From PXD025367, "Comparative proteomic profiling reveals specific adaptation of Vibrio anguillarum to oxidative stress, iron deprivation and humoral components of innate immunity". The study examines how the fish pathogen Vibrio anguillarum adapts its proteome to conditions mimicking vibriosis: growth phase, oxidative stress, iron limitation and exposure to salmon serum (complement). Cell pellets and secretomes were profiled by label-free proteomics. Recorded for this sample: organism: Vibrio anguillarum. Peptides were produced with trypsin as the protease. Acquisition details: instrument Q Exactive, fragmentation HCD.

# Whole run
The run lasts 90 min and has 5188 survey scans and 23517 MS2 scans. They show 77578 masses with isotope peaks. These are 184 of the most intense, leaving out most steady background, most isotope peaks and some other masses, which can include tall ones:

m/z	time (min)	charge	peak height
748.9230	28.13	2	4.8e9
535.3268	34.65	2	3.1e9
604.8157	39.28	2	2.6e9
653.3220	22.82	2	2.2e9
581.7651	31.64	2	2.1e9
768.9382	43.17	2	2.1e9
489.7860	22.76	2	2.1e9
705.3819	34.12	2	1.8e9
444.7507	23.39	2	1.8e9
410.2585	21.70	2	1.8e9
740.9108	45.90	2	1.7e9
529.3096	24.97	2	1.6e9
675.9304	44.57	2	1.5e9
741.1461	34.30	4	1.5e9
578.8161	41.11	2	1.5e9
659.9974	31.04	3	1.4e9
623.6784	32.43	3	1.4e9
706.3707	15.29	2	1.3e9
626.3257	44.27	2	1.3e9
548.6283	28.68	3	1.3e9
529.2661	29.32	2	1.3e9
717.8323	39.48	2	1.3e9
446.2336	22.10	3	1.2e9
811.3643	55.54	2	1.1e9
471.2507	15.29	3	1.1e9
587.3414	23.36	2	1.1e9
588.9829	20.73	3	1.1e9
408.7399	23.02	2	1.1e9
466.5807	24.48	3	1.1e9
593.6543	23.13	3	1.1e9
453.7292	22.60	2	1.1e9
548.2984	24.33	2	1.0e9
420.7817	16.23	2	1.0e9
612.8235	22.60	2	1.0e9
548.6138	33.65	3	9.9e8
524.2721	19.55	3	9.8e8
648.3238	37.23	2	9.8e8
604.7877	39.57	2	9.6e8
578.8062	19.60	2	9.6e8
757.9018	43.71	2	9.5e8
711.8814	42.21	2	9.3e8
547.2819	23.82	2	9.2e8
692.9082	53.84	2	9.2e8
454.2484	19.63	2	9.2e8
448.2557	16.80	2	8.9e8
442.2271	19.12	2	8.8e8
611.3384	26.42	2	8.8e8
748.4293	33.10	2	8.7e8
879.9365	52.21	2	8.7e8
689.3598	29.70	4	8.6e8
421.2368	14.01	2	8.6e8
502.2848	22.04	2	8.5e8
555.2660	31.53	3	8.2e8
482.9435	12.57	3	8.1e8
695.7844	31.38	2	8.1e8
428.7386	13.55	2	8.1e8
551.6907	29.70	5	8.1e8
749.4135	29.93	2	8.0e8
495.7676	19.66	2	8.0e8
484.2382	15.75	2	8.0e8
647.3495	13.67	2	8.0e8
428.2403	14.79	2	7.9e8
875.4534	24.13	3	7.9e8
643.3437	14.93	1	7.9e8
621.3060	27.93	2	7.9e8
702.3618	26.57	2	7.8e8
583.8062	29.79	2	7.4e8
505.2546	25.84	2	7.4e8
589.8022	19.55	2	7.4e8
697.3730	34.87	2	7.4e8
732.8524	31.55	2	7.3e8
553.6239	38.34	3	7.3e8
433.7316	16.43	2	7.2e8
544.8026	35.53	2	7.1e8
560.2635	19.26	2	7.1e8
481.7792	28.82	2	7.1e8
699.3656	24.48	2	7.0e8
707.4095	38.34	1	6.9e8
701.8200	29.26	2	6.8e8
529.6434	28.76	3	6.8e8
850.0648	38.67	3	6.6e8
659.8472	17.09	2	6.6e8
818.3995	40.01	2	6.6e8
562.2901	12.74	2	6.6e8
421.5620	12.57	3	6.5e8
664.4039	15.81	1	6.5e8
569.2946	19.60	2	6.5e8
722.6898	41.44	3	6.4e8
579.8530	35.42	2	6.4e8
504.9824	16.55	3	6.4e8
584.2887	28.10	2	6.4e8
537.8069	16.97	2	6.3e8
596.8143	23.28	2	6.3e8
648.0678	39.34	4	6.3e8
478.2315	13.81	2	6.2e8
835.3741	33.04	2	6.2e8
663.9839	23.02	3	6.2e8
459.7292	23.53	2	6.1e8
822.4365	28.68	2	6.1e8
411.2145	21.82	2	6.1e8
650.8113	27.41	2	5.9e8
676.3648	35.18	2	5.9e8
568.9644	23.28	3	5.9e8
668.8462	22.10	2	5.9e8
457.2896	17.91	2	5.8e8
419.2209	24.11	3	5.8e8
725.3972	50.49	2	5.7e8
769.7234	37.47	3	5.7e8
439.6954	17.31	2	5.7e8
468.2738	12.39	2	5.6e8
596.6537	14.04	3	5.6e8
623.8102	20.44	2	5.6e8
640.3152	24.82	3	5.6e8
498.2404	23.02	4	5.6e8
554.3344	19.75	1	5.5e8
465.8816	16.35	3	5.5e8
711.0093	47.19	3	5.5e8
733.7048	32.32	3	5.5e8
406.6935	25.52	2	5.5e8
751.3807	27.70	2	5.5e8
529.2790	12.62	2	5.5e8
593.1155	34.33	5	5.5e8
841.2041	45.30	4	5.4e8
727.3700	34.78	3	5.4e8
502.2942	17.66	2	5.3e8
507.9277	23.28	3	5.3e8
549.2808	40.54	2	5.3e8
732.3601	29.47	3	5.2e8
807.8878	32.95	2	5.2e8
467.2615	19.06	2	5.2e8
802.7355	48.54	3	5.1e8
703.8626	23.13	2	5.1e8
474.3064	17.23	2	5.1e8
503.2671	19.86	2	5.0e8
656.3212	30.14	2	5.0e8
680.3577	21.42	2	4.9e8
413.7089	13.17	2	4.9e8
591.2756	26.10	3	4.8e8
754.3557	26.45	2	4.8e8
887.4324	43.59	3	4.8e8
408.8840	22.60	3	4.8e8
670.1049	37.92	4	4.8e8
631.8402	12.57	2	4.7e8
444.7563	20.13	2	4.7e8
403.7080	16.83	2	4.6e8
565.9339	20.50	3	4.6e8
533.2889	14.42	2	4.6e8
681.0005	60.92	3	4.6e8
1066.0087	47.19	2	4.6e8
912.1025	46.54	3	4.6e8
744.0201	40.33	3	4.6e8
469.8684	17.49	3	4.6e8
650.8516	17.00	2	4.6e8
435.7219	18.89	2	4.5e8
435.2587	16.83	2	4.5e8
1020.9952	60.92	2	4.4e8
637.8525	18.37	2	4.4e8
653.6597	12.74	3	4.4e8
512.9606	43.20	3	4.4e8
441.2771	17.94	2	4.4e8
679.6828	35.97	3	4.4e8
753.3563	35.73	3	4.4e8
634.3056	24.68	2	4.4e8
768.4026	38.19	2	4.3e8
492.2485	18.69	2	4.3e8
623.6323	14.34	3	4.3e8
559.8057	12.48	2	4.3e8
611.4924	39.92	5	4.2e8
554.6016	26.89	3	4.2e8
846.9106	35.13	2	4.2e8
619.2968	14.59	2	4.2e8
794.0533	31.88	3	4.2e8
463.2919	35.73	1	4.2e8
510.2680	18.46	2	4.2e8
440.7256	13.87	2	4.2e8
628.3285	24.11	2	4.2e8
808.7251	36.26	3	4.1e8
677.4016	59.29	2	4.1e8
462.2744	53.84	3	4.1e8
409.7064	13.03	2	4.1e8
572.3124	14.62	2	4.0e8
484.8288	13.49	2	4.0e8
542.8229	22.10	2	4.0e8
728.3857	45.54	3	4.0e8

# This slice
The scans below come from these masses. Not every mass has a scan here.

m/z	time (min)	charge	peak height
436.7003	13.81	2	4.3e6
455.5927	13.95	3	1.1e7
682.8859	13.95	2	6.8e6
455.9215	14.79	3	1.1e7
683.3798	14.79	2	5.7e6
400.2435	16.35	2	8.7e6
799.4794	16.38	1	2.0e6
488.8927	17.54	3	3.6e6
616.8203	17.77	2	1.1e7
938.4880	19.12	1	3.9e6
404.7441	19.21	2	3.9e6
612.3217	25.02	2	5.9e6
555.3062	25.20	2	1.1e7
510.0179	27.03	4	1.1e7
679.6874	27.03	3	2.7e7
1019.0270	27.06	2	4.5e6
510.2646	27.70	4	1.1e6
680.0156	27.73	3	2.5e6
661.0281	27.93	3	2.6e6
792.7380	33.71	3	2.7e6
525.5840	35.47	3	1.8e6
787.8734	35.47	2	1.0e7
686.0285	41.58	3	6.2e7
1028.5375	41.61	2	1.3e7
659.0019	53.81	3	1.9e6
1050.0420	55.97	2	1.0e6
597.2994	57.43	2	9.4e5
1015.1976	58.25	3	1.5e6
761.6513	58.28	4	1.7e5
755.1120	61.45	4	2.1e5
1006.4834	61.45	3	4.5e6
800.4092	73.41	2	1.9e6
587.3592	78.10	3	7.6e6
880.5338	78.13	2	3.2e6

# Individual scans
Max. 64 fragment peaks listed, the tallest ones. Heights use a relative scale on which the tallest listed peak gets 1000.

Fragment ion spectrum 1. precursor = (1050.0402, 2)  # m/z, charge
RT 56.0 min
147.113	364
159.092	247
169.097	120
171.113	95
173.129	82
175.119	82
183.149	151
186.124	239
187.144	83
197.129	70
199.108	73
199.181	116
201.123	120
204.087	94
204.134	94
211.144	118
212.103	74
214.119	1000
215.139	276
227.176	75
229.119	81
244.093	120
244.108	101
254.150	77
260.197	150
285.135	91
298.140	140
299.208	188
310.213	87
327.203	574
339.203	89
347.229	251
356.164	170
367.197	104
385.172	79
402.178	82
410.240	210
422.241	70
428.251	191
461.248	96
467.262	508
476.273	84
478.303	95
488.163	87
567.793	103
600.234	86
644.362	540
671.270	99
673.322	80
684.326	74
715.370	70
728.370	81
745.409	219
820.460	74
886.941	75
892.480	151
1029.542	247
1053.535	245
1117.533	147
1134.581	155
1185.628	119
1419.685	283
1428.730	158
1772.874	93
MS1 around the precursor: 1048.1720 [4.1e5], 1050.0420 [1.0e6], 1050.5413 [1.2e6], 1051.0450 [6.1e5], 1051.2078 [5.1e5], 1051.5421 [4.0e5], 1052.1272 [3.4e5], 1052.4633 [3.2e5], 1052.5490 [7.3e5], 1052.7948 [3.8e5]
Assigned peaks: 214.119 [b2], 327.203 [b3], 644.362 [y6], 467.262 [b5-H2O], 147.113 [y1], 215.139 [internal IT], 347.229 [y3], 1029.542 [y9], 159.092 [immonium W], 186.124 [a2], 745.409 [y7], 410.240 [b4-H2O], 428.251 [b4], 299.208 [a3], 1428.730 [y13], 892.480 [y8], 260.197 [y2], 298.140 [internal PAE], 169.097 [internal PA], 201.123 [internal SL], 1185.628 [y11], 199.181 [internal II-CO], 244.108 [internal GW], 171.113 [internal TP-CO], 1772.874 [y16], 285.135 [internal HF], 476.273 [y4], 187.144 [internal IT-CO], 173.129 [internal SL-CO], 402.178 [internal TGWG], 728.370 [b7], 385.172 [internal PAES], 886.941 [y16²⁺], 227.176 [internal II], 199.108 [internal TP], 197.129 [internal IT-H2O]
Candidate sequences: {"(+43.01)-GIITGWGWGVHFTPAESLK": "probable"}

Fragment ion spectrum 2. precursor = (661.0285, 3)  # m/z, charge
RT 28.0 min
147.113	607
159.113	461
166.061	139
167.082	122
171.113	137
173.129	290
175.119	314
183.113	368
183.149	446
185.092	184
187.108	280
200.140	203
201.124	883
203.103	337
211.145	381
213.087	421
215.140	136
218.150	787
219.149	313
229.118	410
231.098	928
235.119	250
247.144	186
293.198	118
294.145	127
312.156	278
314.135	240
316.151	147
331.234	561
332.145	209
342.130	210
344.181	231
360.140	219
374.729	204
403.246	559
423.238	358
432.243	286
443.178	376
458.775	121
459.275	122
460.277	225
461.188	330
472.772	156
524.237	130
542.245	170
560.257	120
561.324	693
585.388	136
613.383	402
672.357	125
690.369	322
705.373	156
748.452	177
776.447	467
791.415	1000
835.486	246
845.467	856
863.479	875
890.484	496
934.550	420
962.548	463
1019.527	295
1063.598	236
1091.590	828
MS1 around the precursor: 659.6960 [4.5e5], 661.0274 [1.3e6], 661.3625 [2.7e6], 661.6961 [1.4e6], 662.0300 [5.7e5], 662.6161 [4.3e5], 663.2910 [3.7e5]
Assigned peaks: 791.415 [y7], 231.098 [internal TE], 201.124 [y2-NH3], 863.479 [b7], 845.467 [b7-H2O], 1091.590 [b9], 218.150 [y2], 561.324 [y5], 147.113 [y1], 331.234 [y3], 403.246 [b3], 890.484 [y8], 776.447 [b6], 962.548 [b8], 159.113 [internal SV-CO], 183.149 [internal PL-CO], 213.087 [internal TE-H2O], 934.550 [a8], 229.118 [internal VE], 613.383 [b5], 211.145 [internal PL], 423.238 [b7-H2O²⁺], 203.103 [internal TE-CO], 461.188 [internal TETE], 690.369 [y6], 219.149 [a2], 1019.527 [y9], 432.243 [b7²⁺], 187.108 [internal SV], 835.486 [a7], 314.135 [internal TET-H2O], 1063.598 [a9], 344.181 [internal TEI], 460.277 [y4], 360.140 [internal ETE], 342.130 [internal ETE-H2O], 332.145 [internal TET], 200.140 [y2-H2O], 247.144 [b2], 748.452 [a6], 472.772 [b8-H2O²⁺], 316.151 [internal SVE], 585.388 [a5], 672.357 [y6-H2O]
Candidate sequences: {"FVRPLYSVEVTETEIAK": "secure"}

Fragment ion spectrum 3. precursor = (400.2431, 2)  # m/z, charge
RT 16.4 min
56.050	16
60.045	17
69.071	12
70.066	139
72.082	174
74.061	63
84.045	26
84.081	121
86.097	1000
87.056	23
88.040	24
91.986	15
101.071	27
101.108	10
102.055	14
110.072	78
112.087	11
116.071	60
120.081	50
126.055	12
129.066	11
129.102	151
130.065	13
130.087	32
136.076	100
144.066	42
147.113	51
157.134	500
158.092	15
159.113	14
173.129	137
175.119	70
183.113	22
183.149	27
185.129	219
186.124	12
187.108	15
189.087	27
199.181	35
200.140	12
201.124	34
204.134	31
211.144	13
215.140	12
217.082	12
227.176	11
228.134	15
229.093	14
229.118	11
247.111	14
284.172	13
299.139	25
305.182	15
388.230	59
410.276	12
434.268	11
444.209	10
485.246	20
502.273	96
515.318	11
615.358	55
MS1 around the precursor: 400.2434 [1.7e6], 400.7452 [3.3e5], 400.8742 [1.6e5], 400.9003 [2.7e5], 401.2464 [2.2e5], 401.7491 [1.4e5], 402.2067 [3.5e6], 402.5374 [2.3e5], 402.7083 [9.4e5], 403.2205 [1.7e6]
Assigned peaks: 86.097 [immonium L/I], 157.134 [a2], 185.129 [b2], 72.082 [immonium V], 502.273 [y5], 175.119 [y1], 388.230 [y4], 615.358 [y6], 199.181 [internal LL-CO], 87.056 [immonium N], 485.246 [y5-NH3], 158.092 [y1-NH3], 228.134 [internal LN], 229.093 [internal NGG], 200.140 [internal LN-CO], 112.087 [immonium R-NH3], 227.176 [internal LL]
Candidate sequences: {"ALLNGGVR": "probable"}

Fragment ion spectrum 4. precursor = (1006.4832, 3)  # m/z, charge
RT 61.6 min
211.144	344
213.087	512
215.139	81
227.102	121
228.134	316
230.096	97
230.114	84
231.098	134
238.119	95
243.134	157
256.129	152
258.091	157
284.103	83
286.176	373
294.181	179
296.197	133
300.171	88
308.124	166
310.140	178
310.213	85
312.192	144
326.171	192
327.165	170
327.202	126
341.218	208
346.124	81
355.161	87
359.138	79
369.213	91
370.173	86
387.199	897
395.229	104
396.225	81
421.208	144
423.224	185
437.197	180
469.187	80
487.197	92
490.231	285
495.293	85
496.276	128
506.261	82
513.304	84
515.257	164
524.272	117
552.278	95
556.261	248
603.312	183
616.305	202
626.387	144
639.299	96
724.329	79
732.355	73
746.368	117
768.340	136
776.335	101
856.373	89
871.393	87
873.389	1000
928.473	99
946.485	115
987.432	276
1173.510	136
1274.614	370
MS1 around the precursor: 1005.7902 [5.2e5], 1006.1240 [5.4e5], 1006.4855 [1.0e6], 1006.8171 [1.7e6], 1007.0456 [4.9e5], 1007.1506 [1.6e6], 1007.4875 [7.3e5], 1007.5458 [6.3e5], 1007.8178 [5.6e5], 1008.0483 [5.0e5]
Assigned peaks: 873.389 [y7], 387.199 [y3], 987.432 [y8], 556.261 [internal PLTED], 616.305 [y5], 326.171 [internal IPD], 423.224 [internal IPDP], 603.312 [b6-H2O], 437.197 [y7²⁺], 294.181 [internal TIP-H2O], 310.140 [internal PDP], 327.165 [internal TQP], 308.124 [internal SGY], 515.257 [y4], 421.208 [internal ISGY], 312.192 [internal TIP], 1173.510 [y9], 296.197 [b3-H2O], 524.272 [internal PDPLT], 946.485 [b9-H2O], 776.335 [y6], 487.197 [internal PC(+57.02)TQ], 370.173 [y3-NH3], 346.124 [internal TED], 359.138 [internal PC(+57.02)T]
Candidate sequences: {"LSISGYLETIPDPLTEDWNPC(+57.02)TQPDR": "probable"}

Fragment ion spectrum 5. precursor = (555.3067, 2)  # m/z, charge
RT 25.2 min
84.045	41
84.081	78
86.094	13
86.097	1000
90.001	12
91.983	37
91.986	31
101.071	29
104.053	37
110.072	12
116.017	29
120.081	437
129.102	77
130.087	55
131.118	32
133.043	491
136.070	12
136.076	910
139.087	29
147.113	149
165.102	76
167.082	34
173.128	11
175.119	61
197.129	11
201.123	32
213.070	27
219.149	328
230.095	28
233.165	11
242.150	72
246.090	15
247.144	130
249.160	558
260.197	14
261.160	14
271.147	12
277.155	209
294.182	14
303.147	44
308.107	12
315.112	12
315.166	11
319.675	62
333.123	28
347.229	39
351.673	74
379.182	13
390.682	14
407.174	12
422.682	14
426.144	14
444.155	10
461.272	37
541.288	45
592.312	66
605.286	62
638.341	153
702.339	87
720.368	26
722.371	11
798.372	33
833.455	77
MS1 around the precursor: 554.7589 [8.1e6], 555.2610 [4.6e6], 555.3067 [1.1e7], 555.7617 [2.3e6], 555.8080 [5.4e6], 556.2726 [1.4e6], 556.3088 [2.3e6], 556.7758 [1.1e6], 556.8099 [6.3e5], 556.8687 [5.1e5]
Assigned peaks: 86.097 [immonium L/I], 136.076 [immonium Y], 249.160 [a2], 277.155 [b2], 147.113 [y1], 84.081 [immonium K-NH3], 833.455 [y7], 129.102 [y1-H2O], 242.150 [internal LQ], 592.312 [y5], 130.087 [y1-NH3], 84.045 [immonium Q-NH3], 347.229 [y3], 104.053 [immonium M], 461.272 [y4], 201.123 [internal SL], 101.071 [immonium Q], 333.123 [internal MNS], 720.368 [y6], 246.090 [internal MN], 260.197 [y2], 315.112 [internal MNS-H2O], 315.166 [internal NSL], 173.128 [internal SL-CO]
Candidate sequences: {"LYLQMNSLK": "secure"}

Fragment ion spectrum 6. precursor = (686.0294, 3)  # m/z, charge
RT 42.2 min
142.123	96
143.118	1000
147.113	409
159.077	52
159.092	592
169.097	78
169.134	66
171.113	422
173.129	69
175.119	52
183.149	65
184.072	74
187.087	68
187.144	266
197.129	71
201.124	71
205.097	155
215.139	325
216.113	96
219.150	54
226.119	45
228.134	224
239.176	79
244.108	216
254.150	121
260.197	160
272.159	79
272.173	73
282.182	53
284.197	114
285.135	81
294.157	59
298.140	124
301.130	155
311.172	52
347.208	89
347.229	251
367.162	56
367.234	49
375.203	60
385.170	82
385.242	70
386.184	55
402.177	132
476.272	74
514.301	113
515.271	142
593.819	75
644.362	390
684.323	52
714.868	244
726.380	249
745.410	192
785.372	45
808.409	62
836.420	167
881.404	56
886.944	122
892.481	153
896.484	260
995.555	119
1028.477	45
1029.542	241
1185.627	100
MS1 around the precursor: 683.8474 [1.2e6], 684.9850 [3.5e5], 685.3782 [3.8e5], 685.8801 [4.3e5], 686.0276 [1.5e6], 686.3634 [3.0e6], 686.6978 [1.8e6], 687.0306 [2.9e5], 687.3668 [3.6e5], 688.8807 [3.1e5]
Compared with scan 1, the neutral mass is about 43.00 Da lighter. The peaks in common include scan 1's y3, y4, y6, y7, y8, y9, y11 and y16²⁺. Moved by the same mass: scan 1's b2 to 171.113, b3 to 284.197, b4 to 385.242.
Assigned peaks: 143.118 [a2], 159.092 [immonium W], 171.113 [b2], 147.113 [y1], 644.362 [y6], 215.139 [internal IT], 187.144 [internal IT-CO], 347.229 [y3], 714.868 [y13²⁺], 1029.542 [y9], 244.108 [internal GW], 745.410 [y7], 836.420 [y15²⁺], 260.197 [y2], 301.130 [internal GWG], 892.481 [y8], 515.271 [y9²⁺], 402.177 [internal TGWG], 298.140 [internal PAE], 886.944 [y16²⁺], 254.150 [internal ITG-H2O], 284.197 [b3], 1185.627 [y11], 216.113 [internal GW-CO], 385.170 [internal PAES], 285.135 [internal HF], 272.159 [internal ITG], 169.097 [internal PA], 476.272 [y4], 197.129 [internal IT-H2O], 201.124 [internal SL], 385.242 [b4], 173.129 [internal SL-CO], 294.157 [internal GVH], 386.184 [internal HFT], 159.077 [internal TG], 367.234 [b4-H2O]
Candidate sequences: {"GIITGWGWGVHFTPAESLK": "secure"}

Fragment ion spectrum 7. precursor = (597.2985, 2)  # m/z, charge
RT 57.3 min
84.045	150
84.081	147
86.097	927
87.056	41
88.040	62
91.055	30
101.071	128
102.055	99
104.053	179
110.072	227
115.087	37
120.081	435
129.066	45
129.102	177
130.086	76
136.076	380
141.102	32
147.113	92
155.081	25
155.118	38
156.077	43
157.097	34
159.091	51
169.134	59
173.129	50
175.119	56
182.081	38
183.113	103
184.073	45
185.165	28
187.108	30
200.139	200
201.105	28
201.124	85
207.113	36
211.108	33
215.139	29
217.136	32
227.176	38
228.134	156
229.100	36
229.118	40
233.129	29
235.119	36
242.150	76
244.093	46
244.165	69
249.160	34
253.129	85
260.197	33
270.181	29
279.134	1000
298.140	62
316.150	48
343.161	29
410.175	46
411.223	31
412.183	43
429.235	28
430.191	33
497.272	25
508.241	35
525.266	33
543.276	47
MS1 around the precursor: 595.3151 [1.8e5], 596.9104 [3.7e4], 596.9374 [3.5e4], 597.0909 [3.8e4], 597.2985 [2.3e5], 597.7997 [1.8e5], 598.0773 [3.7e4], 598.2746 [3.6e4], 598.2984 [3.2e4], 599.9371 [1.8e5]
Assigned peaks: 279.134 [y2], 86.097 [immonium L/I], 136.076 [immonium Y], 200.139 [a2], 104.053 [immonium M], 228.134 [b2], 84.045 [immonium Q-NH3], 101.071 [immonium Q], 183.113 [internal SL-H2O], 201.124 [internal SL], 242.150 [internal LQ], 88.040 [immonium D], 298.140 [internal LDS-H2O], 173.129 [internal SL-CO], 316.150 [internal LDS], 543.276 [b5], 410.175 [y3], 412.183 [b4-H2O], 87.056 [a1], 229.118 [internal LD], 227.176 [internal LL], 182.081 [y1], 229.100 [internal MP], 211.108 [b2-NH3], 430.191 [b4], 525.266 [b5-H2O], 343.161 [b3], 201.105 [internal MP-CO], 429.235 [internal LDSL]
Candidate sequences: {"NLDSLLQMPY": "secure"}

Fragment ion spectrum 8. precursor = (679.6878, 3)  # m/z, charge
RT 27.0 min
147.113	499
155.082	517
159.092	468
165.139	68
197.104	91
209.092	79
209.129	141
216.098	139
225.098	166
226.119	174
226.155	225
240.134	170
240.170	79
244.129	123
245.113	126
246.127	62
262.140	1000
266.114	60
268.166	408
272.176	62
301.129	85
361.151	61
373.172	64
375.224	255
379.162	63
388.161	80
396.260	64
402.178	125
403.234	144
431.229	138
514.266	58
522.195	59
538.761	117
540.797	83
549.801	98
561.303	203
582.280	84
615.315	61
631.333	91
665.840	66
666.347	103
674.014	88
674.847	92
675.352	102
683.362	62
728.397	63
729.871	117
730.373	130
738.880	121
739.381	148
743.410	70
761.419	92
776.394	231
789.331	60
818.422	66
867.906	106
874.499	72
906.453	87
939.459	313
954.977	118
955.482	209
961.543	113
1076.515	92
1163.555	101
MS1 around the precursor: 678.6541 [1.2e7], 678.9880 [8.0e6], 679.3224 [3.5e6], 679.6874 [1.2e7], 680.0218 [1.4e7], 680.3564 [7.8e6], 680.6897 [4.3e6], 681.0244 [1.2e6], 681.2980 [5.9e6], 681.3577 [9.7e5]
Assigned peaks: 262.140 [y2], 155.082 [internal PG], 147.113 [y1], 159.092 [immonium W], 268.166 [internal PGL], 939.459 [y7], 375.224 [y3], 776.394 [y6], 226.155 [b2], 955.482 [y16²⁺ M+1], 561.303 [y4], 225.098 [internal SH], 739.381 [b13²⁺ M+1], 209.129 [b2-NH3], 216.098 [internal SQ], 431.229 [internal PGLY], 730.373 [b13-H2O²⁺ M+1], 245.113 [y2-NH3], 402.178 [internal SQW], 244.129 [y2-H2O], 738.880 [b13²⁺], 954.977 [y16²⁺], 538.761 [y8²⁺], 729.871 [b13-H2O²⁺], 961.543 [b9], 666.347 [b12-H2O²⁺ M+1], 675.352 [b12²⁺ M+1], 1163.555 [y9], 549.801 [b10²⁺], 1076.515 [y8], 674.847 [b12²⁺], 761.419 [b7], 631.333 [b11²⁺], 197.104 [internal SH-CO], 674.014 [prec-NH3³⁺], 906.453 [y15²⁺], 301.129 [internal HY], 582.280 [y9²⁺], 540.797 [b10-H2O²⁺], 388.161 [internal SHY], 874.499 [b8], 743.410 [b7-H2O], 665.840 [b12-H2O²⁺], 396.260 [b4], 379.162 [internal YSQ], 361.151 [internal YSQ-H2O]
Candidate sequences: {"KPGLYTTISHYSQWIDK": "secure"}

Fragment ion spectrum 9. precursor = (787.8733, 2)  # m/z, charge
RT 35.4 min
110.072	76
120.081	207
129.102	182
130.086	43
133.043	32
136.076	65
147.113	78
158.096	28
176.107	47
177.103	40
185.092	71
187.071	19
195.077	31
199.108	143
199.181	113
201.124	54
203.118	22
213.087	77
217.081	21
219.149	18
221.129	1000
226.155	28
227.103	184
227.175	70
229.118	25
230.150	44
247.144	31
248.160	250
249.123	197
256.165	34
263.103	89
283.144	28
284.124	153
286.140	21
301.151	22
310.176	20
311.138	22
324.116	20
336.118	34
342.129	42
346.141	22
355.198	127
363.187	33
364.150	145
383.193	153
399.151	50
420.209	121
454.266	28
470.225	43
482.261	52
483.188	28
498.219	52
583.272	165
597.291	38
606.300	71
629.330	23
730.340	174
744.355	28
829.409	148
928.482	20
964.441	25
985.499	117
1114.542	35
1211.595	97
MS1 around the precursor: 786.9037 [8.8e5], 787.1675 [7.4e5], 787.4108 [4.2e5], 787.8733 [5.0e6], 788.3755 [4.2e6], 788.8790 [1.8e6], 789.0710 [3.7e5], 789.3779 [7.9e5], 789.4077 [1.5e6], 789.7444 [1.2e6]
Assigned peaks: 221.129 [a2], 248.160 [y2], 120.081 [immonium F], 249.123 [b2], 227.103 [internal PE], 129.102 [y1-H2O], 730.340 [y6], 583.272 [y5], 383.193 [internal PEGV], 284.124 [internal PEG], 829.409 [y7], 364.150 [b3], 199.108 [internal PE-CO], 420.209 [y4], 985.499 [y9], 1211.595 [y11], 263.103 [internal FD], 147.113 [y1], 213.087 [internal DP], 185.092 [internal DP-CO], 606.300 [y11²⁺], 136.076 [immonium Y], 482.261 [internal PEGVV], 399.151 [internal DPEG], 230.150 [y2-H2O], 130.086 [y1-NH3], 342.129 [internal DPE], 597.291 [y11-H2O²⁺], 1114.542 [y10], 336.118 [internal YGD], 256.165 [internal GVV], 363.187 [y3], 247.144 [internal VF], 283.144 [internal FY-CO], 483.188 [internal FYGD], 629.330 [internal PEGVVF], 346.141 [b3-H2O], 311.138 [internal FY], 286.140 [internal EGV], 217.081 [internal DT], 928.482 [y8], 187.071 [internal EG], 219.149 [internal VF-CO]
Candidate sequences: {"TFDPEGVVFYGDTK": "secure"}

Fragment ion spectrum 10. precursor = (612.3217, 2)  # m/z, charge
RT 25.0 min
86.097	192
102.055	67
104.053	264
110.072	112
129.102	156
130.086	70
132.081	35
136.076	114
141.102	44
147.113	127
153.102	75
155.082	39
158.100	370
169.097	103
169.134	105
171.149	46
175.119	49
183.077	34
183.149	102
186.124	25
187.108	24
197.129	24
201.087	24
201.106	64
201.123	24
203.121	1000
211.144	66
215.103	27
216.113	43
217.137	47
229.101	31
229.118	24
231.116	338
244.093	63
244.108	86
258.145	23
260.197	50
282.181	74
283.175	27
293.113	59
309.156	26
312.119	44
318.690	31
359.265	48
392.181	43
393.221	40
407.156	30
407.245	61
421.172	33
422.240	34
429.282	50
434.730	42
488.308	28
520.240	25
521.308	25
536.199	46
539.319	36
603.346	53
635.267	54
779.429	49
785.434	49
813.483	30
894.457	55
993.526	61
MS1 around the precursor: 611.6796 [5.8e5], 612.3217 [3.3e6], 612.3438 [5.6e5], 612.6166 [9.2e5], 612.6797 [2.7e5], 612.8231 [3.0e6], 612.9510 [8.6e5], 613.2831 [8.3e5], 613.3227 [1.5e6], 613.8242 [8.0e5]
Assigned peaks: 203.121 [a2], 231.116 [b2], 104.053 [immonium M], 86.097 [immonium L/I], 129.102 [y1-H2O], 147.113 [y1], 136.076 [immonium Y], 130.086 [y1-NH3], 102.055 [immonium E], 244.093 [internal DGA], 993.526 [y9], 293.113 [internal YE], 894.457 [y8], 260.197 [y2], 779.429 [y7], 359.265 [y3], 392.181 [internal YEV], 421.172 [internal GAYE], 407.156 [internal DGAY], 488.308 [y4], 215.103 [internal VD], 187.108 [internal VD-CO], 229.118 [internal EV], 201.123 [internal EV-CO]
Candidate sequences: {"MVVDGAYEVIK": "secure"}

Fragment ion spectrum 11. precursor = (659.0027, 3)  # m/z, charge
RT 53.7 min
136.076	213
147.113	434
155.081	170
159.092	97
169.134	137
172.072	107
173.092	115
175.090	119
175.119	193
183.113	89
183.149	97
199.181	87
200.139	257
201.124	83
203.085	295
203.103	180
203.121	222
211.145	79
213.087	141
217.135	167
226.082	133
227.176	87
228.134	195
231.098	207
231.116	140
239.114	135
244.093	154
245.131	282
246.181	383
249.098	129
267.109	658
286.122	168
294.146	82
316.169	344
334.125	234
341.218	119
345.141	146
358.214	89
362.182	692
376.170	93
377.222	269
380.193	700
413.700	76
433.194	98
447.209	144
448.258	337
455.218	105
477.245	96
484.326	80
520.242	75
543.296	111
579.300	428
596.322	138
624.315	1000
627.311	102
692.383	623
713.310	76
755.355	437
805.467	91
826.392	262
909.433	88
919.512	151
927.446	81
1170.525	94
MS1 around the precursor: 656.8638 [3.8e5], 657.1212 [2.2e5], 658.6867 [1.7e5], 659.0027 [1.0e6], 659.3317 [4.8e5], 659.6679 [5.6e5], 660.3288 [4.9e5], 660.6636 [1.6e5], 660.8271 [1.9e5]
Assigned peaks: 624.315 [b5], 380.193 [b3], 362.182 [b3-H2O], 267.109 [b2], 692.383 [y6], 755.355 [b6], 147.113 [y1], 579.300 [y5], 246.181 [y2], 316.169 [internal IMA], 448.258 [y4], 203.085 [internal MA], 245.131 [internal PF], 377.222 [y3], 826.392 [b7], 200.139 [internal NI-CO], 334.125 [internal MAM], 203.121 [internal MV-CO], 231.098 [internal TE], 228.134 [internal NI], 203.103 [internal TE-CO], 155.081 [internal AT-H2O], 217.135 [internal PF-CO], 244.093 [internal EN], 919.512 [y8], 345.141 [internal TEN], 447.209 [internal PFMA], 213.087 [internal TE-H2O], 231.116 [internal MV], 596.322 [a5], 239.114 [a2], 226.082 [internal EN-H2O], 249.098 [b2-H2O], 175.090 [internal MA-CO], 341.218 [internal NII], 173.092 [internal AT], 455.218 [b8-H2O²⁺], 433.194 [internal MAMV], 183.149 [internal LP-CO], 477.245 [b4], 1170.525 [b10], 376.170 [internal PFM], 805.467 [y7], 358.214 [internal LPF], 909.433 [b8-H2O], 227.176 [internal II], 199.181 [internal II-CO], 927.446 [b8], 211.145 [internal LP], 413.700 [b7²⁺]
Candidate sequences: {"HELPFMATENIIMAMVK": "secure"}

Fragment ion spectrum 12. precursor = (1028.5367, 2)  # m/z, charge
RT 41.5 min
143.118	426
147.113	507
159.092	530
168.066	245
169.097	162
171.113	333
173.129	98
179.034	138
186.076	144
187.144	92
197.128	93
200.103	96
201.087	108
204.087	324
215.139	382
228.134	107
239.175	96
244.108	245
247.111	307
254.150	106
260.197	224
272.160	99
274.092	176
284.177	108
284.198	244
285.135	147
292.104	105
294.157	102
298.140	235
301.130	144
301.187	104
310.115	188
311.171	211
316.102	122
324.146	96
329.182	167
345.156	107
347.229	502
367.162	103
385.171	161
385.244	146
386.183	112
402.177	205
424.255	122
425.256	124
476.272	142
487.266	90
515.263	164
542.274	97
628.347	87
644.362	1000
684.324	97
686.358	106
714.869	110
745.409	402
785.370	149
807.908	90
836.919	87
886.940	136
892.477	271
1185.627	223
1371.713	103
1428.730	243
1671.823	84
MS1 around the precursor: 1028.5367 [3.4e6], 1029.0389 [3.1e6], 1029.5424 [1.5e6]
Same neutral mass as scan 6, at another charge. The peaks in common include scan 6's y3, y4, y6, y7, y8, y11, y13²⁺ and y16²⁺.
Assigned peaks: 644.362 [y6], 159.092 [immonium W], 147.113 [y1], 347.229 [y3], 143.118 [a2], 745.409 [y7], 215.139 [internal IT], 171.113 [b2], 892.477 [y8], 244.108 [internal GW], 284.198 [b3], 1428.730 [y13], 298.140 [internal PAE], 260.197 [y2], 1185.627 [y11], 402.177 [internal TGWG], 169.097 [internal PA], 385.171 [internal PAES], 285.135 [internal HF], 385.244 [b4], 301.130 [internal GWG], 476.272 [y4], 886.940 [y16²⁺], 424.255 [b5-H2O], 386.183 [internal HFT], 714.869 [y13²⁺], 201.087 [internal AE], 345.156 [internal TGW], 686.358 [y12²⁺], 254.150 [internal ITG-H2O], 1371.713 [y12], 294.157 [internal GVH], 272.160 [internal ITG], 197.128 [internal IT-H2O], 187.144 [internal IT-CO], 807.908 [y14²⁺], 628.347 [b6], 1671.823 [y15]
Candidate sequences: {"GIITGWGWGVHFTPAESLK": "secure"}

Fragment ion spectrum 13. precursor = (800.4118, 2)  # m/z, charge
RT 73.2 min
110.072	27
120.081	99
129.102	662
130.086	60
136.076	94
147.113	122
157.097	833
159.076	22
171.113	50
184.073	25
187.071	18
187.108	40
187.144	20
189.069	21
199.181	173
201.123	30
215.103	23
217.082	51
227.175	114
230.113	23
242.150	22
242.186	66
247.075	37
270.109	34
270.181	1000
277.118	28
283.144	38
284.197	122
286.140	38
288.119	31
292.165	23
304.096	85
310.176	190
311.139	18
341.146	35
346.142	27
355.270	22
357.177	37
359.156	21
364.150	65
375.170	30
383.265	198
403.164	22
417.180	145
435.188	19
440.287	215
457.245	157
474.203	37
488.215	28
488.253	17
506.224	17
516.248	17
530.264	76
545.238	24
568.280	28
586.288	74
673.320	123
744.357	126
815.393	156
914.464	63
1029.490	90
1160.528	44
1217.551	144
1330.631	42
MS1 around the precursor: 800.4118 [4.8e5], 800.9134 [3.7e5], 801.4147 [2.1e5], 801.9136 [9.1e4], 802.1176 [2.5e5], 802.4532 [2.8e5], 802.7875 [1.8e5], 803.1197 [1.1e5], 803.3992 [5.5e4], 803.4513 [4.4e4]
Assigned peaks: none
Candidate sequences: no reliable match

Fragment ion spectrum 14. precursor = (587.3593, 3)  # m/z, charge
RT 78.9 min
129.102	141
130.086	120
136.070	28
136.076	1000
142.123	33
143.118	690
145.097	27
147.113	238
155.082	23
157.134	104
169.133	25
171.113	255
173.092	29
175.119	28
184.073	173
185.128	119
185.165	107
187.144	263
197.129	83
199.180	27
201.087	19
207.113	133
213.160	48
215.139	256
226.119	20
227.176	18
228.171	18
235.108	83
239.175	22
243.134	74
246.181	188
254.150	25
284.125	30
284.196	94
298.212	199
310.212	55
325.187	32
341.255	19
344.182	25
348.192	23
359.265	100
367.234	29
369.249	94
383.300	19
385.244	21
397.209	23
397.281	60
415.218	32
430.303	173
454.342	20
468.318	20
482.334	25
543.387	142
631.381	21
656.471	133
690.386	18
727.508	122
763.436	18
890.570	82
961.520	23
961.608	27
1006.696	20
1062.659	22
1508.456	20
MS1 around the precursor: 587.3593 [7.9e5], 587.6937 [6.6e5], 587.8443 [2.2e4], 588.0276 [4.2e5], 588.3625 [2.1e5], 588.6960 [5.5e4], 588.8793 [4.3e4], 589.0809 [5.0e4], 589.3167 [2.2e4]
Assigned peaks: 136.076 [immonium Y], 143.118 [a2], 187.144 [internal LT-CO], 215.139 [internal LT], 171.113 [b2], 147.113 [y1], 298.212 [internal ALL], 246.181 [y2], 430.303 [y4], 543.387 [y5], 129.102 [y1-H2O], 207.113 [internal AY-CO], 656.471 [y6], 727.508 [y7], 130.086 [y1-NH3], 185.128 [internal AL], 185.165 [internal LV-CO], 157.134 [internal AL-CO], 359.265 [y3], 284.196 [b3], 369.249 [internal ALLA], 235.108 [internal AY], 197.129 [internal LT-H2O], 890.570 [y8], 243.134 [internal LE], 397.281 [internal LALV], 213.160 [internal LV], 415.218 [internal TLEA], 367.234 [b4-H2O], 173.092 [internal AT], 961.608 [y9], 145.097 [internal AT-CO], 199.180 [internal LL-CO], 344.182 [internal TLE], 155.082 [internal AT-H2O], 348.192 [internal YAL], 1062.659 [y10], 385.244 [b4], 341.255 [y3-H2O], 201.087 [internal EA], 227.176 [internal LL], 228.171 [y2-H2O]
Candidate sequences: {"GLLTLEATAYALLALVK": "secure"}

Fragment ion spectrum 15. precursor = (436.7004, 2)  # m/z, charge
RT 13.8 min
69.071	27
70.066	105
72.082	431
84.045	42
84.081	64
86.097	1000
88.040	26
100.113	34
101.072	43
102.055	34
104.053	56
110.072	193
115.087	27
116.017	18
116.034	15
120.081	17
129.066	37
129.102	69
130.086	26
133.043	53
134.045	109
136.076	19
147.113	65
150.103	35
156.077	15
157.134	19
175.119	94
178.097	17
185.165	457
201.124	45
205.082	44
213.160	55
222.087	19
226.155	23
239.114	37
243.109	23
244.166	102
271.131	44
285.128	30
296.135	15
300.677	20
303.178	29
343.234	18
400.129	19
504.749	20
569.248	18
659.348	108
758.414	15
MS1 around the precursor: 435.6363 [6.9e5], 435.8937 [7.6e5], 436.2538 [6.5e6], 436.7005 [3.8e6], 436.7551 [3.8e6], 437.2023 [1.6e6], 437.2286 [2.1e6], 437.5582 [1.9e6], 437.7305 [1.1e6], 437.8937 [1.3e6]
Assigned peaks: 86.097 [immonium L/I], 72.082 [immonium V], 110.072 [immonium H], 134.045 [y1], 133.043 [immonium C(cam)], 205.082 [y2], 239.114 [b2], 285.128 [b5²⁺], 88.040 [immonium D], 569.248 [b5], 116.034 [y1-H2O], 296.135 [b3]
Candidate sequences: {"THGIC(+57.02)VAD": "uncertain"}

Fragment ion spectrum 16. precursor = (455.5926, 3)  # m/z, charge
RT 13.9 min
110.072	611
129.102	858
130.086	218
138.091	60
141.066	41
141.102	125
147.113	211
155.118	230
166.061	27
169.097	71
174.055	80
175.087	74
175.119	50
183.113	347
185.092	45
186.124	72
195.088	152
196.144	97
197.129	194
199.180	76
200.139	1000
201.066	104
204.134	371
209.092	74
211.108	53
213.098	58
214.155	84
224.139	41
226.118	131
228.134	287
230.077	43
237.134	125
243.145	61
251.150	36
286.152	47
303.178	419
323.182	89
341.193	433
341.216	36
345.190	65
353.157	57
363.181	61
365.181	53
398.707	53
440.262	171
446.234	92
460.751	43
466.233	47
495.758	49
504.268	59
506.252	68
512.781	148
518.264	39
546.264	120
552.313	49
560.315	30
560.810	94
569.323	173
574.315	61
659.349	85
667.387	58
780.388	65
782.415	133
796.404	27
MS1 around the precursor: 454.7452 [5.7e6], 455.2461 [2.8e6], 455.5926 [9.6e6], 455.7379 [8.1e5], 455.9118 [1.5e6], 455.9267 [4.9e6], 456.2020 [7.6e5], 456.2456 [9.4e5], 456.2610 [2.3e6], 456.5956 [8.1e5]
Assigned peaks: 200.139 [a2], 129.102 [y1-H2O], 110.072 [immonium H], 341.193 [y3], 204.134 [y2], 228.134 [b2], 130.086 [y1-NH3], 147.113 [y1], 569.323 [y10²⁺], 440.262 [y4], 195.088 [internal HG], 512.781 [y9²⁺], 782.415 [y7], 237.134 [internal VH], 560.810 [y10-NH3²⁺], 323.182 [y3-H2O], 186.124 [y2-H2O], 243.145 [internal NK], 504.268 [y9-NH3²⁺], 667.387 [y6], 211.108 [b2-NH3], 230.077 [internal DN], 341.216 [b3], 560.315 [y10-H2O²⁺]
Candidate sequences: {"NLLNKDNIVHGK": "secure"}

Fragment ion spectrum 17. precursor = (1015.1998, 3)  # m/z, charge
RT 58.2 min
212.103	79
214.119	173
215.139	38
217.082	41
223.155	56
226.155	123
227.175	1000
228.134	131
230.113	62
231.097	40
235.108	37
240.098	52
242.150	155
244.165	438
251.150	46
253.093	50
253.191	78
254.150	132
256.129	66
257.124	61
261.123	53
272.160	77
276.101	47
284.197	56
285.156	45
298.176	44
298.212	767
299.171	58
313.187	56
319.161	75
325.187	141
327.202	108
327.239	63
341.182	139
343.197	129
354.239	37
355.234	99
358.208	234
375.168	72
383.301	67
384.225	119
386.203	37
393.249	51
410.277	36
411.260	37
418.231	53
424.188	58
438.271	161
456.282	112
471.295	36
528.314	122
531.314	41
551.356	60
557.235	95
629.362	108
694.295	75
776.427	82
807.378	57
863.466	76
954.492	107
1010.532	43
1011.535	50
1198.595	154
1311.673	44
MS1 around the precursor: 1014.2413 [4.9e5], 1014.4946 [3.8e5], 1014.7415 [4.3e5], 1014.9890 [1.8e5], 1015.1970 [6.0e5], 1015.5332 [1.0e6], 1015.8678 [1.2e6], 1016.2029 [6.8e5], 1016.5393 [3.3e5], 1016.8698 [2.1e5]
Assigned peaks: 227.175 [b2], 298.212 [b3], 244.165 [y2], 358.208 [y3], 242.150 [internal QI], 1198.595 [y11], 325.187 [internal LNP], 341.182 [y3-NH3], 254.150 [internal LGT-H2O], 228.134 [internal LN], 343.197 [internal ITQ], 226.155 [y2-H2O], 528.314 [y5], 629.362 [y6], 355.234 [internal IALG], 557.235 [internal PGTWD], 776.427 [y7], 212.103 [internal NP], 272.160 [internal LGT], 863.466 [y8], 694.295 [internal PGTWDH], 256.129 [internal GTP], 230.113 [internal TQ], 257.124 [internal QQ], 551.356 [b6-H2O], 299.171 [internal QIG], 223.155 [internal HI-CO], 253.093 [internal DH], 1011.535 [y9 M+1], 251.150 [internal HI], 285.156 [internal GLN], 1311.673 [y12], 1010.532 [y9], 215.139 [internal IT], 386.203 [internal TGLN], 235.108 [internal FS], 471.295 [y4]
Candidate sequences: {"LIALGTPGTWDHITQQIGMFSFTGLNPK": "probable"}

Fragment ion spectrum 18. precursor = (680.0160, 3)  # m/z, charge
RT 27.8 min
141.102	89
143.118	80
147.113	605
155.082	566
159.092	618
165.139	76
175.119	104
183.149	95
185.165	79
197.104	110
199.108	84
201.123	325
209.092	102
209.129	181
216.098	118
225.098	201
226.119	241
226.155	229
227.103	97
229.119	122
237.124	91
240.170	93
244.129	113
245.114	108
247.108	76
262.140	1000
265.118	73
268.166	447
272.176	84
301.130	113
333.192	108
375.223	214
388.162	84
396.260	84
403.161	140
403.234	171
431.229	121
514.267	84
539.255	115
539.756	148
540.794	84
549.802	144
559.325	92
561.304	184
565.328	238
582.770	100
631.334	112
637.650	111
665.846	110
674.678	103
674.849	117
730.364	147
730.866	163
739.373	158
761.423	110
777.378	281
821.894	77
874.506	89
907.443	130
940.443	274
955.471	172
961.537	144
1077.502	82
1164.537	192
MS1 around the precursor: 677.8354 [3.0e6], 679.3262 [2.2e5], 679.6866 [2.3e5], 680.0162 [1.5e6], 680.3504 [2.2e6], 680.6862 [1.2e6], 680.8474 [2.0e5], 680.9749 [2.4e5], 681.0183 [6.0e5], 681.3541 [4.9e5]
Against scan 8, the neutral mass is about 0.98 Da heavier. The peaks in common include scan 8's b9, b10²⁺, b11²⁺, b12²⁺, y1, y2, y3 and y4. Shifted by that mass, divided by the ion's charge: scan 8's b13²⁺ to 739.373, y6 to 777.378, y7 to 940.443, y8 to 1077.502, y8²⁺ to 539.255.
Assigned peaks: 262.140 [y2], 159.092 [immonium W], 147.113 [y1], 155.082 [internal PG], 268.166 [internal PGL], 201.123 [internal IS], 777.378 [y6], 940.443 [y7], 226.155 [b2], 375.223 [y3], 225.098 [internal SH], 1164.537 [y9], 561.304 [y4], 209.129 [b2-NH3], 955.471 [y16²⁺], 730.866 [b13-H2O²⁺ M+1], 739.373 [b13²⁺], 539.756 [y8²⁺ M+1], 730.364 [b13-H2O²⁺], 549.802 [b10²⁺], 961.537 [b9], 403.161 [internal SQ(+0.98)W], 229.119 [internal ID], 431.229 [internal PGLY], 674.849 [b12²⁺], 539.255 [y8²⁺], 244.129 [y2-H2O], 301.130 [internal HY], 631.334 [b11²⁺], 665.846 [b12-H2O²⁺], 197.104 [internal SH-CO], 761.423 [b7], 245.114 [y2-NH3], 582.770 [y9²⁺], 559.325 [b5], 237.124 [internal YT-CO], 874.506 [b8], 396.260 [b4], 540.794 [b10-H2O²⁺], 388.162 [internal SHY], 1077.502 [y8], 821.894 [y13²⁺], 247.108 [internal YT-H2O], 265.118 [internal YT]
Candidate sequences: {"KPGLYTTISHYSQ(+0.98)WIDK": "secure"}

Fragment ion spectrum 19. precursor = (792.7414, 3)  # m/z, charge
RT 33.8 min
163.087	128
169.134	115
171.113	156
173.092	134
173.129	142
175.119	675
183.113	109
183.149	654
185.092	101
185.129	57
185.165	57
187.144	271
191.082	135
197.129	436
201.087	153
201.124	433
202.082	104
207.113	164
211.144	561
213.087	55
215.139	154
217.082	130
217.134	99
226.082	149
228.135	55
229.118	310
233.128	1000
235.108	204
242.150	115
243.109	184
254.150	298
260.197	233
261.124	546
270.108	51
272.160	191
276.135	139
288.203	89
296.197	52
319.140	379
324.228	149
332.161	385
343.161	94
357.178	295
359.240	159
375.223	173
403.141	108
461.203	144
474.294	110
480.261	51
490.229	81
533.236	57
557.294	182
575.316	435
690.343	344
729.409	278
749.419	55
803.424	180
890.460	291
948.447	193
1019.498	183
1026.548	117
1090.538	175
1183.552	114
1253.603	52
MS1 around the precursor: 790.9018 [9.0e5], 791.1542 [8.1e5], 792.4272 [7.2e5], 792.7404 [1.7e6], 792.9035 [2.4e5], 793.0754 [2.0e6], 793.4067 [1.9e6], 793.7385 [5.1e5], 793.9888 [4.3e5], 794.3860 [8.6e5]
Assigned peaks: 175.119 [y1], 575.316 [y5], 201.124 [a2], 332.161 [internal APY], 690.343 [y6], 229.118 [b2], 357.178 [b3], 890.460 [y8], 1019.498 [y9], 803.424 [y7], 1090.538 [y10], 359.240 [y3], 461.203 [internal PYAE], 1026.548 [b9], 288.203 [y2], 1253.603 [y11]
Candidate sequences: {"VEQLKQ(+0.98)DLAPYAESLDSEALR": "uncertain", "VEQLKQDLAPYAESLDSEALR with an M+1 precursor": "uncertain"}
The extra dalton could be deamidation or an isotope peak.

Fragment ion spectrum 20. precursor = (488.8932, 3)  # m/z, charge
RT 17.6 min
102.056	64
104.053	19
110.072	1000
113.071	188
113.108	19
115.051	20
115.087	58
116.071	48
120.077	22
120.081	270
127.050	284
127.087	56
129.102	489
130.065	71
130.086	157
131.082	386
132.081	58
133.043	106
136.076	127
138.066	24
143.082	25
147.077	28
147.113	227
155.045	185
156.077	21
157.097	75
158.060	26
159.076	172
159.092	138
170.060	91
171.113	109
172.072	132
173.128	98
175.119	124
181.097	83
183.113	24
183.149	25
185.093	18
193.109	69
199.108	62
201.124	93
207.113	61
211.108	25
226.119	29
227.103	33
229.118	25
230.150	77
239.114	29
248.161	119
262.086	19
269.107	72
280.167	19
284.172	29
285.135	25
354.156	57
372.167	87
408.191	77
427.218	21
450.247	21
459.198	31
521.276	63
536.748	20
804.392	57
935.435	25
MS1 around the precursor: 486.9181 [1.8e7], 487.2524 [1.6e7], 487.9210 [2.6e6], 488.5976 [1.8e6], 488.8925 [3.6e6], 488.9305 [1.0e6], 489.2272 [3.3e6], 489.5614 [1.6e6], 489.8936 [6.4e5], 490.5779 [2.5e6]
Assigned peaks: 110.072 [immonium H], 129.102 [y1-H2O], 131.082 [a2], 120.081 [immonium F], 147.113 [y1], 159.076 [b2], 130.086 [y1-NH3], 248.161 [y2], 133.043 [immonium C(cam)], 372.167 [internal SFH], 230.150 [y2-H2O], 408.191 [y3], 269.107 [internal HM], 102.056 [immonium E], 521.276 [y4], 199.108 [internal PE-CO], 354.156 [internal SFH-H2O], 804.392 [y7], 116.071 [y2-NH3²⁺], 227.103 [internal PE], 459.198 [internal SSFH], 285.135 [internal FH], 935.435 [y8], 536.748 [y9²⁺], 104.053 [immonium M], 262.086 [internal C(+57.02)T]
Candidate sequences: {"ASSFHMGPELC(+57.02)TK": "secure"}

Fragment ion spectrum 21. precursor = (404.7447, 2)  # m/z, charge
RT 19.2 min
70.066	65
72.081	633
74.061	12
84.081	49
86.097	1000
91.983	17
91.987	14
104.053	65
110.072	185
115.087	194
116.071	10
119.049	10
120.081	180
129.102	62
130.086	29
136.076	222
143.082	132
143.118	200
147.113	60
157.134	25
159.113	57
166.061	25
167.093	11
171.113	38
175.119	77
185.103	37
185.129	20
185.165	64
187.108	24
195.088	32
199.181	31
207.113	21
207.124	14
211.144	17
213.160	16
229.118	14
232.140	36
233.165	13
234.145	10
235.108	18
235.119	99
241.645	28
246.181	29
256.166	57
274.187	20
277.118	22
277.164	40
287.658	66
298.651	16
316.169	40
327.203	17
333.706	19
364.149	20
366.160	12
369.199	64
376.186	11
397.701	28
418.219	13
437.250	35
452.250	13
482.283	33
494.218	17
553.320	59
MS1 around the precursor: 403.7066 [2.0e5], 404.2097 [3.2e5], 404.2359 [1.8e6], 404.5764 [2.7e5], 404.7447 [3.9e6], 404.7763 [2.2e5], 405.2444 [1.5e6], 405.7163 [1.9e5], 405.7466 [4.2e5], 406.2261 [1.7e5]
Assigned peaks: 86.097 [immonium L/I], 72.081 [immonium V], 115.087 [a1], 110.072 [immonium H], 143.082 [b1], 175.119 [y1], 369.199 [y3], 553.320 [y5], 256.166 [b2], 277.164 [y5²⁺], 232.140 [y2], 482.283 [y4], 195.088 [internal HG], 241.645 [y4²⁺], 157.134 [internal IA-CO], 185.129 [internal IA], 333.706 [y6²⁺], 327.203 [b3], 167.093 [internal HG-CO]
Candidate sequences: {"(+43.01)-VIALHGR": "probable"}

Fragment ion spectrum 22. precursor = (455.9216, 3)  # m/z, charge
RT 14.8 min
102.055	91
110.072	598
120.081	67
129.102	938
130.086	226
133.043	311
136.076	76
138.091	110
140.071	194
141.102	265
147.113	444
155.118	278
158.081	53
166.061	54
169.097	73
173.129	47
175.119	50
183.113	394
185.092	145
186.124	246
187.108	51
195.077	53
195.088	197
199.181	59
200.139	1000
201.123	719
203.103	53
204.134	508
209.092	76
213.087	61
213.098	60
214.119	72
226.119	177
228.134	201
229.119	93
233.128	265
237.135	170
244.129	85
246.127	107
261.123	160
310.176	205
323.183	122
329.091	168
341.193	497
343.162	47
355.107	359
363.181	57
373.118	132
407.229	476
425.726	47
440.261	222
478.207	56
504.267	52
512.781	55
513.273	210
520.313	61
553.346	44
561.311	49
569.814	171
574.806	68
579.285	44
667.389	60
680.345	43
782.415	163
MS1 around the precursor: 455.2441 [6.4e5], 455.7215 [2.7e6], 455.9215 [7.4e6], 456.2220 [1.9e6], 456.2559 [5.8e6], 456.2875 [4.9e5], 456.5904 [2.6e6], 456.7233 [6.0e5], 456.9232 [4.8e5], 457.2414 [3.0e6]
Compared with scan 16, the neutral mass is about 0.99 Da heavier. Shared peaks include that scan's b2, y1, y2, y3, y4, y6 and y7. Shifted by that mass, divided by the ion's charge: scan 16's y9²⁺ to 513.273, y10²⁺ to 569.814.
Assigned peaks: 200.139 [a2], 129.102 [y1-H2O], 110.072 [immonium H], 204.134 [y2], 341.193 [y3], 147.113 [y1], 186.124 [y2-H2O], 130.086 [y1-NH3], 440.261 [y4], 513.273 [y9²⁺], 228.134 [b2], 569.814 [y10²⁺], 782.415 [y7], 323.183 [y3-H2O], 667.389 [y6], 504.267 [y9-H2O²⁺], 187.108 [y2-NH3], 343.162 [internal DNI], 553.346 [y5]
Candidate sequences: {"NLLN(+0.98)KDNIVHGK": "probable"}

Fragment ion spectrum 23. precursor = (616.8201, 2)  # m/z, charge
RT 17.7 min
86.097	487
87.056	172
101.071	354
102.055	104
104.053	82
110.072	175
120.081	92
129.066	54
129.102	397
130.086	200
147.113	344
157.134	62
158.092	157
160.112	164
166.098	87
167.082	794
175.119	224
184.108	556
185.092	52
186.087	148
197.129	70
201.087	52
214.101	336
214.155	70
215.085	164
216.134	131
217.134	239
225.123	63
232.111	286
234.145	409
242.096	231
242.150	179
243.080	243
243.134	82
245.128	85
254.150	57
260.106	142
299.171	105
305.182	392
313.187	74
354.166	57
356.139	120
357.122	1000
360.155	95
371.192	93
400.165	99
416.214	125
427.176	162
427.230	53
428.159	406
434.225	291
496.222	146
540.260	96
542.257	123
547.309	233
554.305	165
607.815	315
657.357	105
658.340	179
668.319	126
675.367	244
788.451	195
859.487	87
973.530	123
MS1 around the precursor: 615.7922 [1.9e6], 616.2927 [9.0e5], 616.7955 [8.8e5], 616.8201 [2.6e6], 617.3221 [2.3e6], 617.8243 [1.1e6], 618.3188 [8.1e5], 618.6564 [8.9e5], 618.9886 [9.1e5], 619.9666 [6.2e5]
Assigned peaks: 357.122 [b3-NH3], 86.097 [immonium L/I], 234.145 [y2], 428.159 [b4-NH3], 129.102 [y1-H2O], 305.182 [y3], 101.071 [a1], 147.113 [y1], 607.815 [prec-H2O²⁺], 434.225 [y4], 232.111 [a2], 675.367 [y6], 243.080 [b2-NH3], 547.309 [y5], 242.096 [b2-H2O], 130.086 [y1-NH3], 788.451 [y7], 658.340 [y6-NH3], 242.150 [internal IQ], 87.056 [immonium N], 427.176 [b4-H2O], 158.092 [internal NA-CO], 186.087 [internal NA], 260.106 [b2], 216.134 [y2-H2O], 668.319 [b6-H2O], 416.214 [y4-H2O], 973.530 [y9], 356.139 [b3-H2O], 299.171 [internal NAI], 657.357 [y6-H2O], 102.055 [immonium E], 540.260 [b5-H2O], 371.192 [internal QIE], 859.487 [y8], 243.134 [internal IE], 104.053 [immonium M], 313.187 [internal AIQ], 214.155 [internal IQ-CO], 225.123 [internal IE-H2O], 427.230 [internal NAIQ], 201.087 [internal EA]
Candidate sequences: {"QMNAIQIEASK": "secure"}

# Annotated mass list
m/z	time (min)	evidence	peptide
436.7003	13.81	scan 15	THGIC(+57.02)VAD (uncertain)
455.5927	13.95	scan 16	NLLNKDNIVHGK
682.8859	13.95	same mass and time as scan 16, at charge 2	NLLNKDNIVHGK
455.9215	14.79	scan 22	NLLN(+0.98)KDNIVHGK
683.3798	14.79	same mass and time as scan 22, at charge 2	NLLN(+0.98)KDNIVHGK
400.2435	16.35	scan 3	ALLNGGVR
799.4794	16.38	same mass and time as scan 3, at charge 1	ALLNGGVR
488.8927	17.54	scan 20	ASSFHMGPELC(+57.02)TK
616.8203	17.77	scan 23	QMNAIQIEASK
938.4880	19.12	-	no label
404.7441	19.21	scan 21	(+43.01)-VIALHGR
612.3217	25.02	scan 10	MVVDGAYEVIK
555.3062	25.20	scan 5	LYLQMNSLK
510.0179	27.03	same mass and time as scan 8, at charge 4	KPGLYTTISHYSQWIDK
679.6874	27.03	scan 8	KPGLYTTISHYSQWIDK
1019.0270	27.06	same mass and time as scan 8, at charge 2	KPGLYTTISHYSQWIDK
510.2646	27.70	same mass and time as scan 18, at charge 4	KPGLYTTISHYSQ(+0.98)WIDK
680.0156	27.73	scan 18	KPGLYTTISHYSQ(+0.98)WIDK
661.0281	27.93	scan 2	FVRPLYSVEVTETEIAK
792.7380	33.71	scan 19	VEQLKQ(+0.98)DLAPYAESLDSEALR (uncertain)
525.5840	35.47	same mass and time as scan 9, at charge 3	TFDPEGVVFYGDTK
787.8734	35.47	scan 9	TFDPEGVVFYGDTK
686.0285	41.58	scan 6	GIITGWGWGVHFTPAESLK
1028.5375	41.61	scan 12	GIITGWGWGVHFTPAESLK
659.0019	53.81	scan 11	HELPFMATENIIMAMVK
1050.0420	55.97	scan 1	(+43.01)-GIITGWGWGVHFTPAESLK
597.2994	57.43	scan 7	NLDSLLQMPY
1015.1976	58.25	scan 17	LIALGTPGTWDHITQQIGMFSFTGLNPK
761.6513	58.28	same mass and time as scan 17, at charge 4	LIALGTPGTWDHITQQIGMFSFTGLNPK
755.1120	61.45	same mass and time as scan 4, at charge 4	LSISGYLETIPDPLTEDWNPC(+57.02)TQPDR
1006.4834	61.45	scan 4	LSISGYLETIPDPLTEDWNPC(+57.02)TQPDR
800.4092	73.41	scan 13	no label
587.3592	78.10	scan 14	GLLTLEATAYALLALVK
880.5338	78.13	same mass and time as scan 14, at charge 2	GLLTLEATAYALLALVK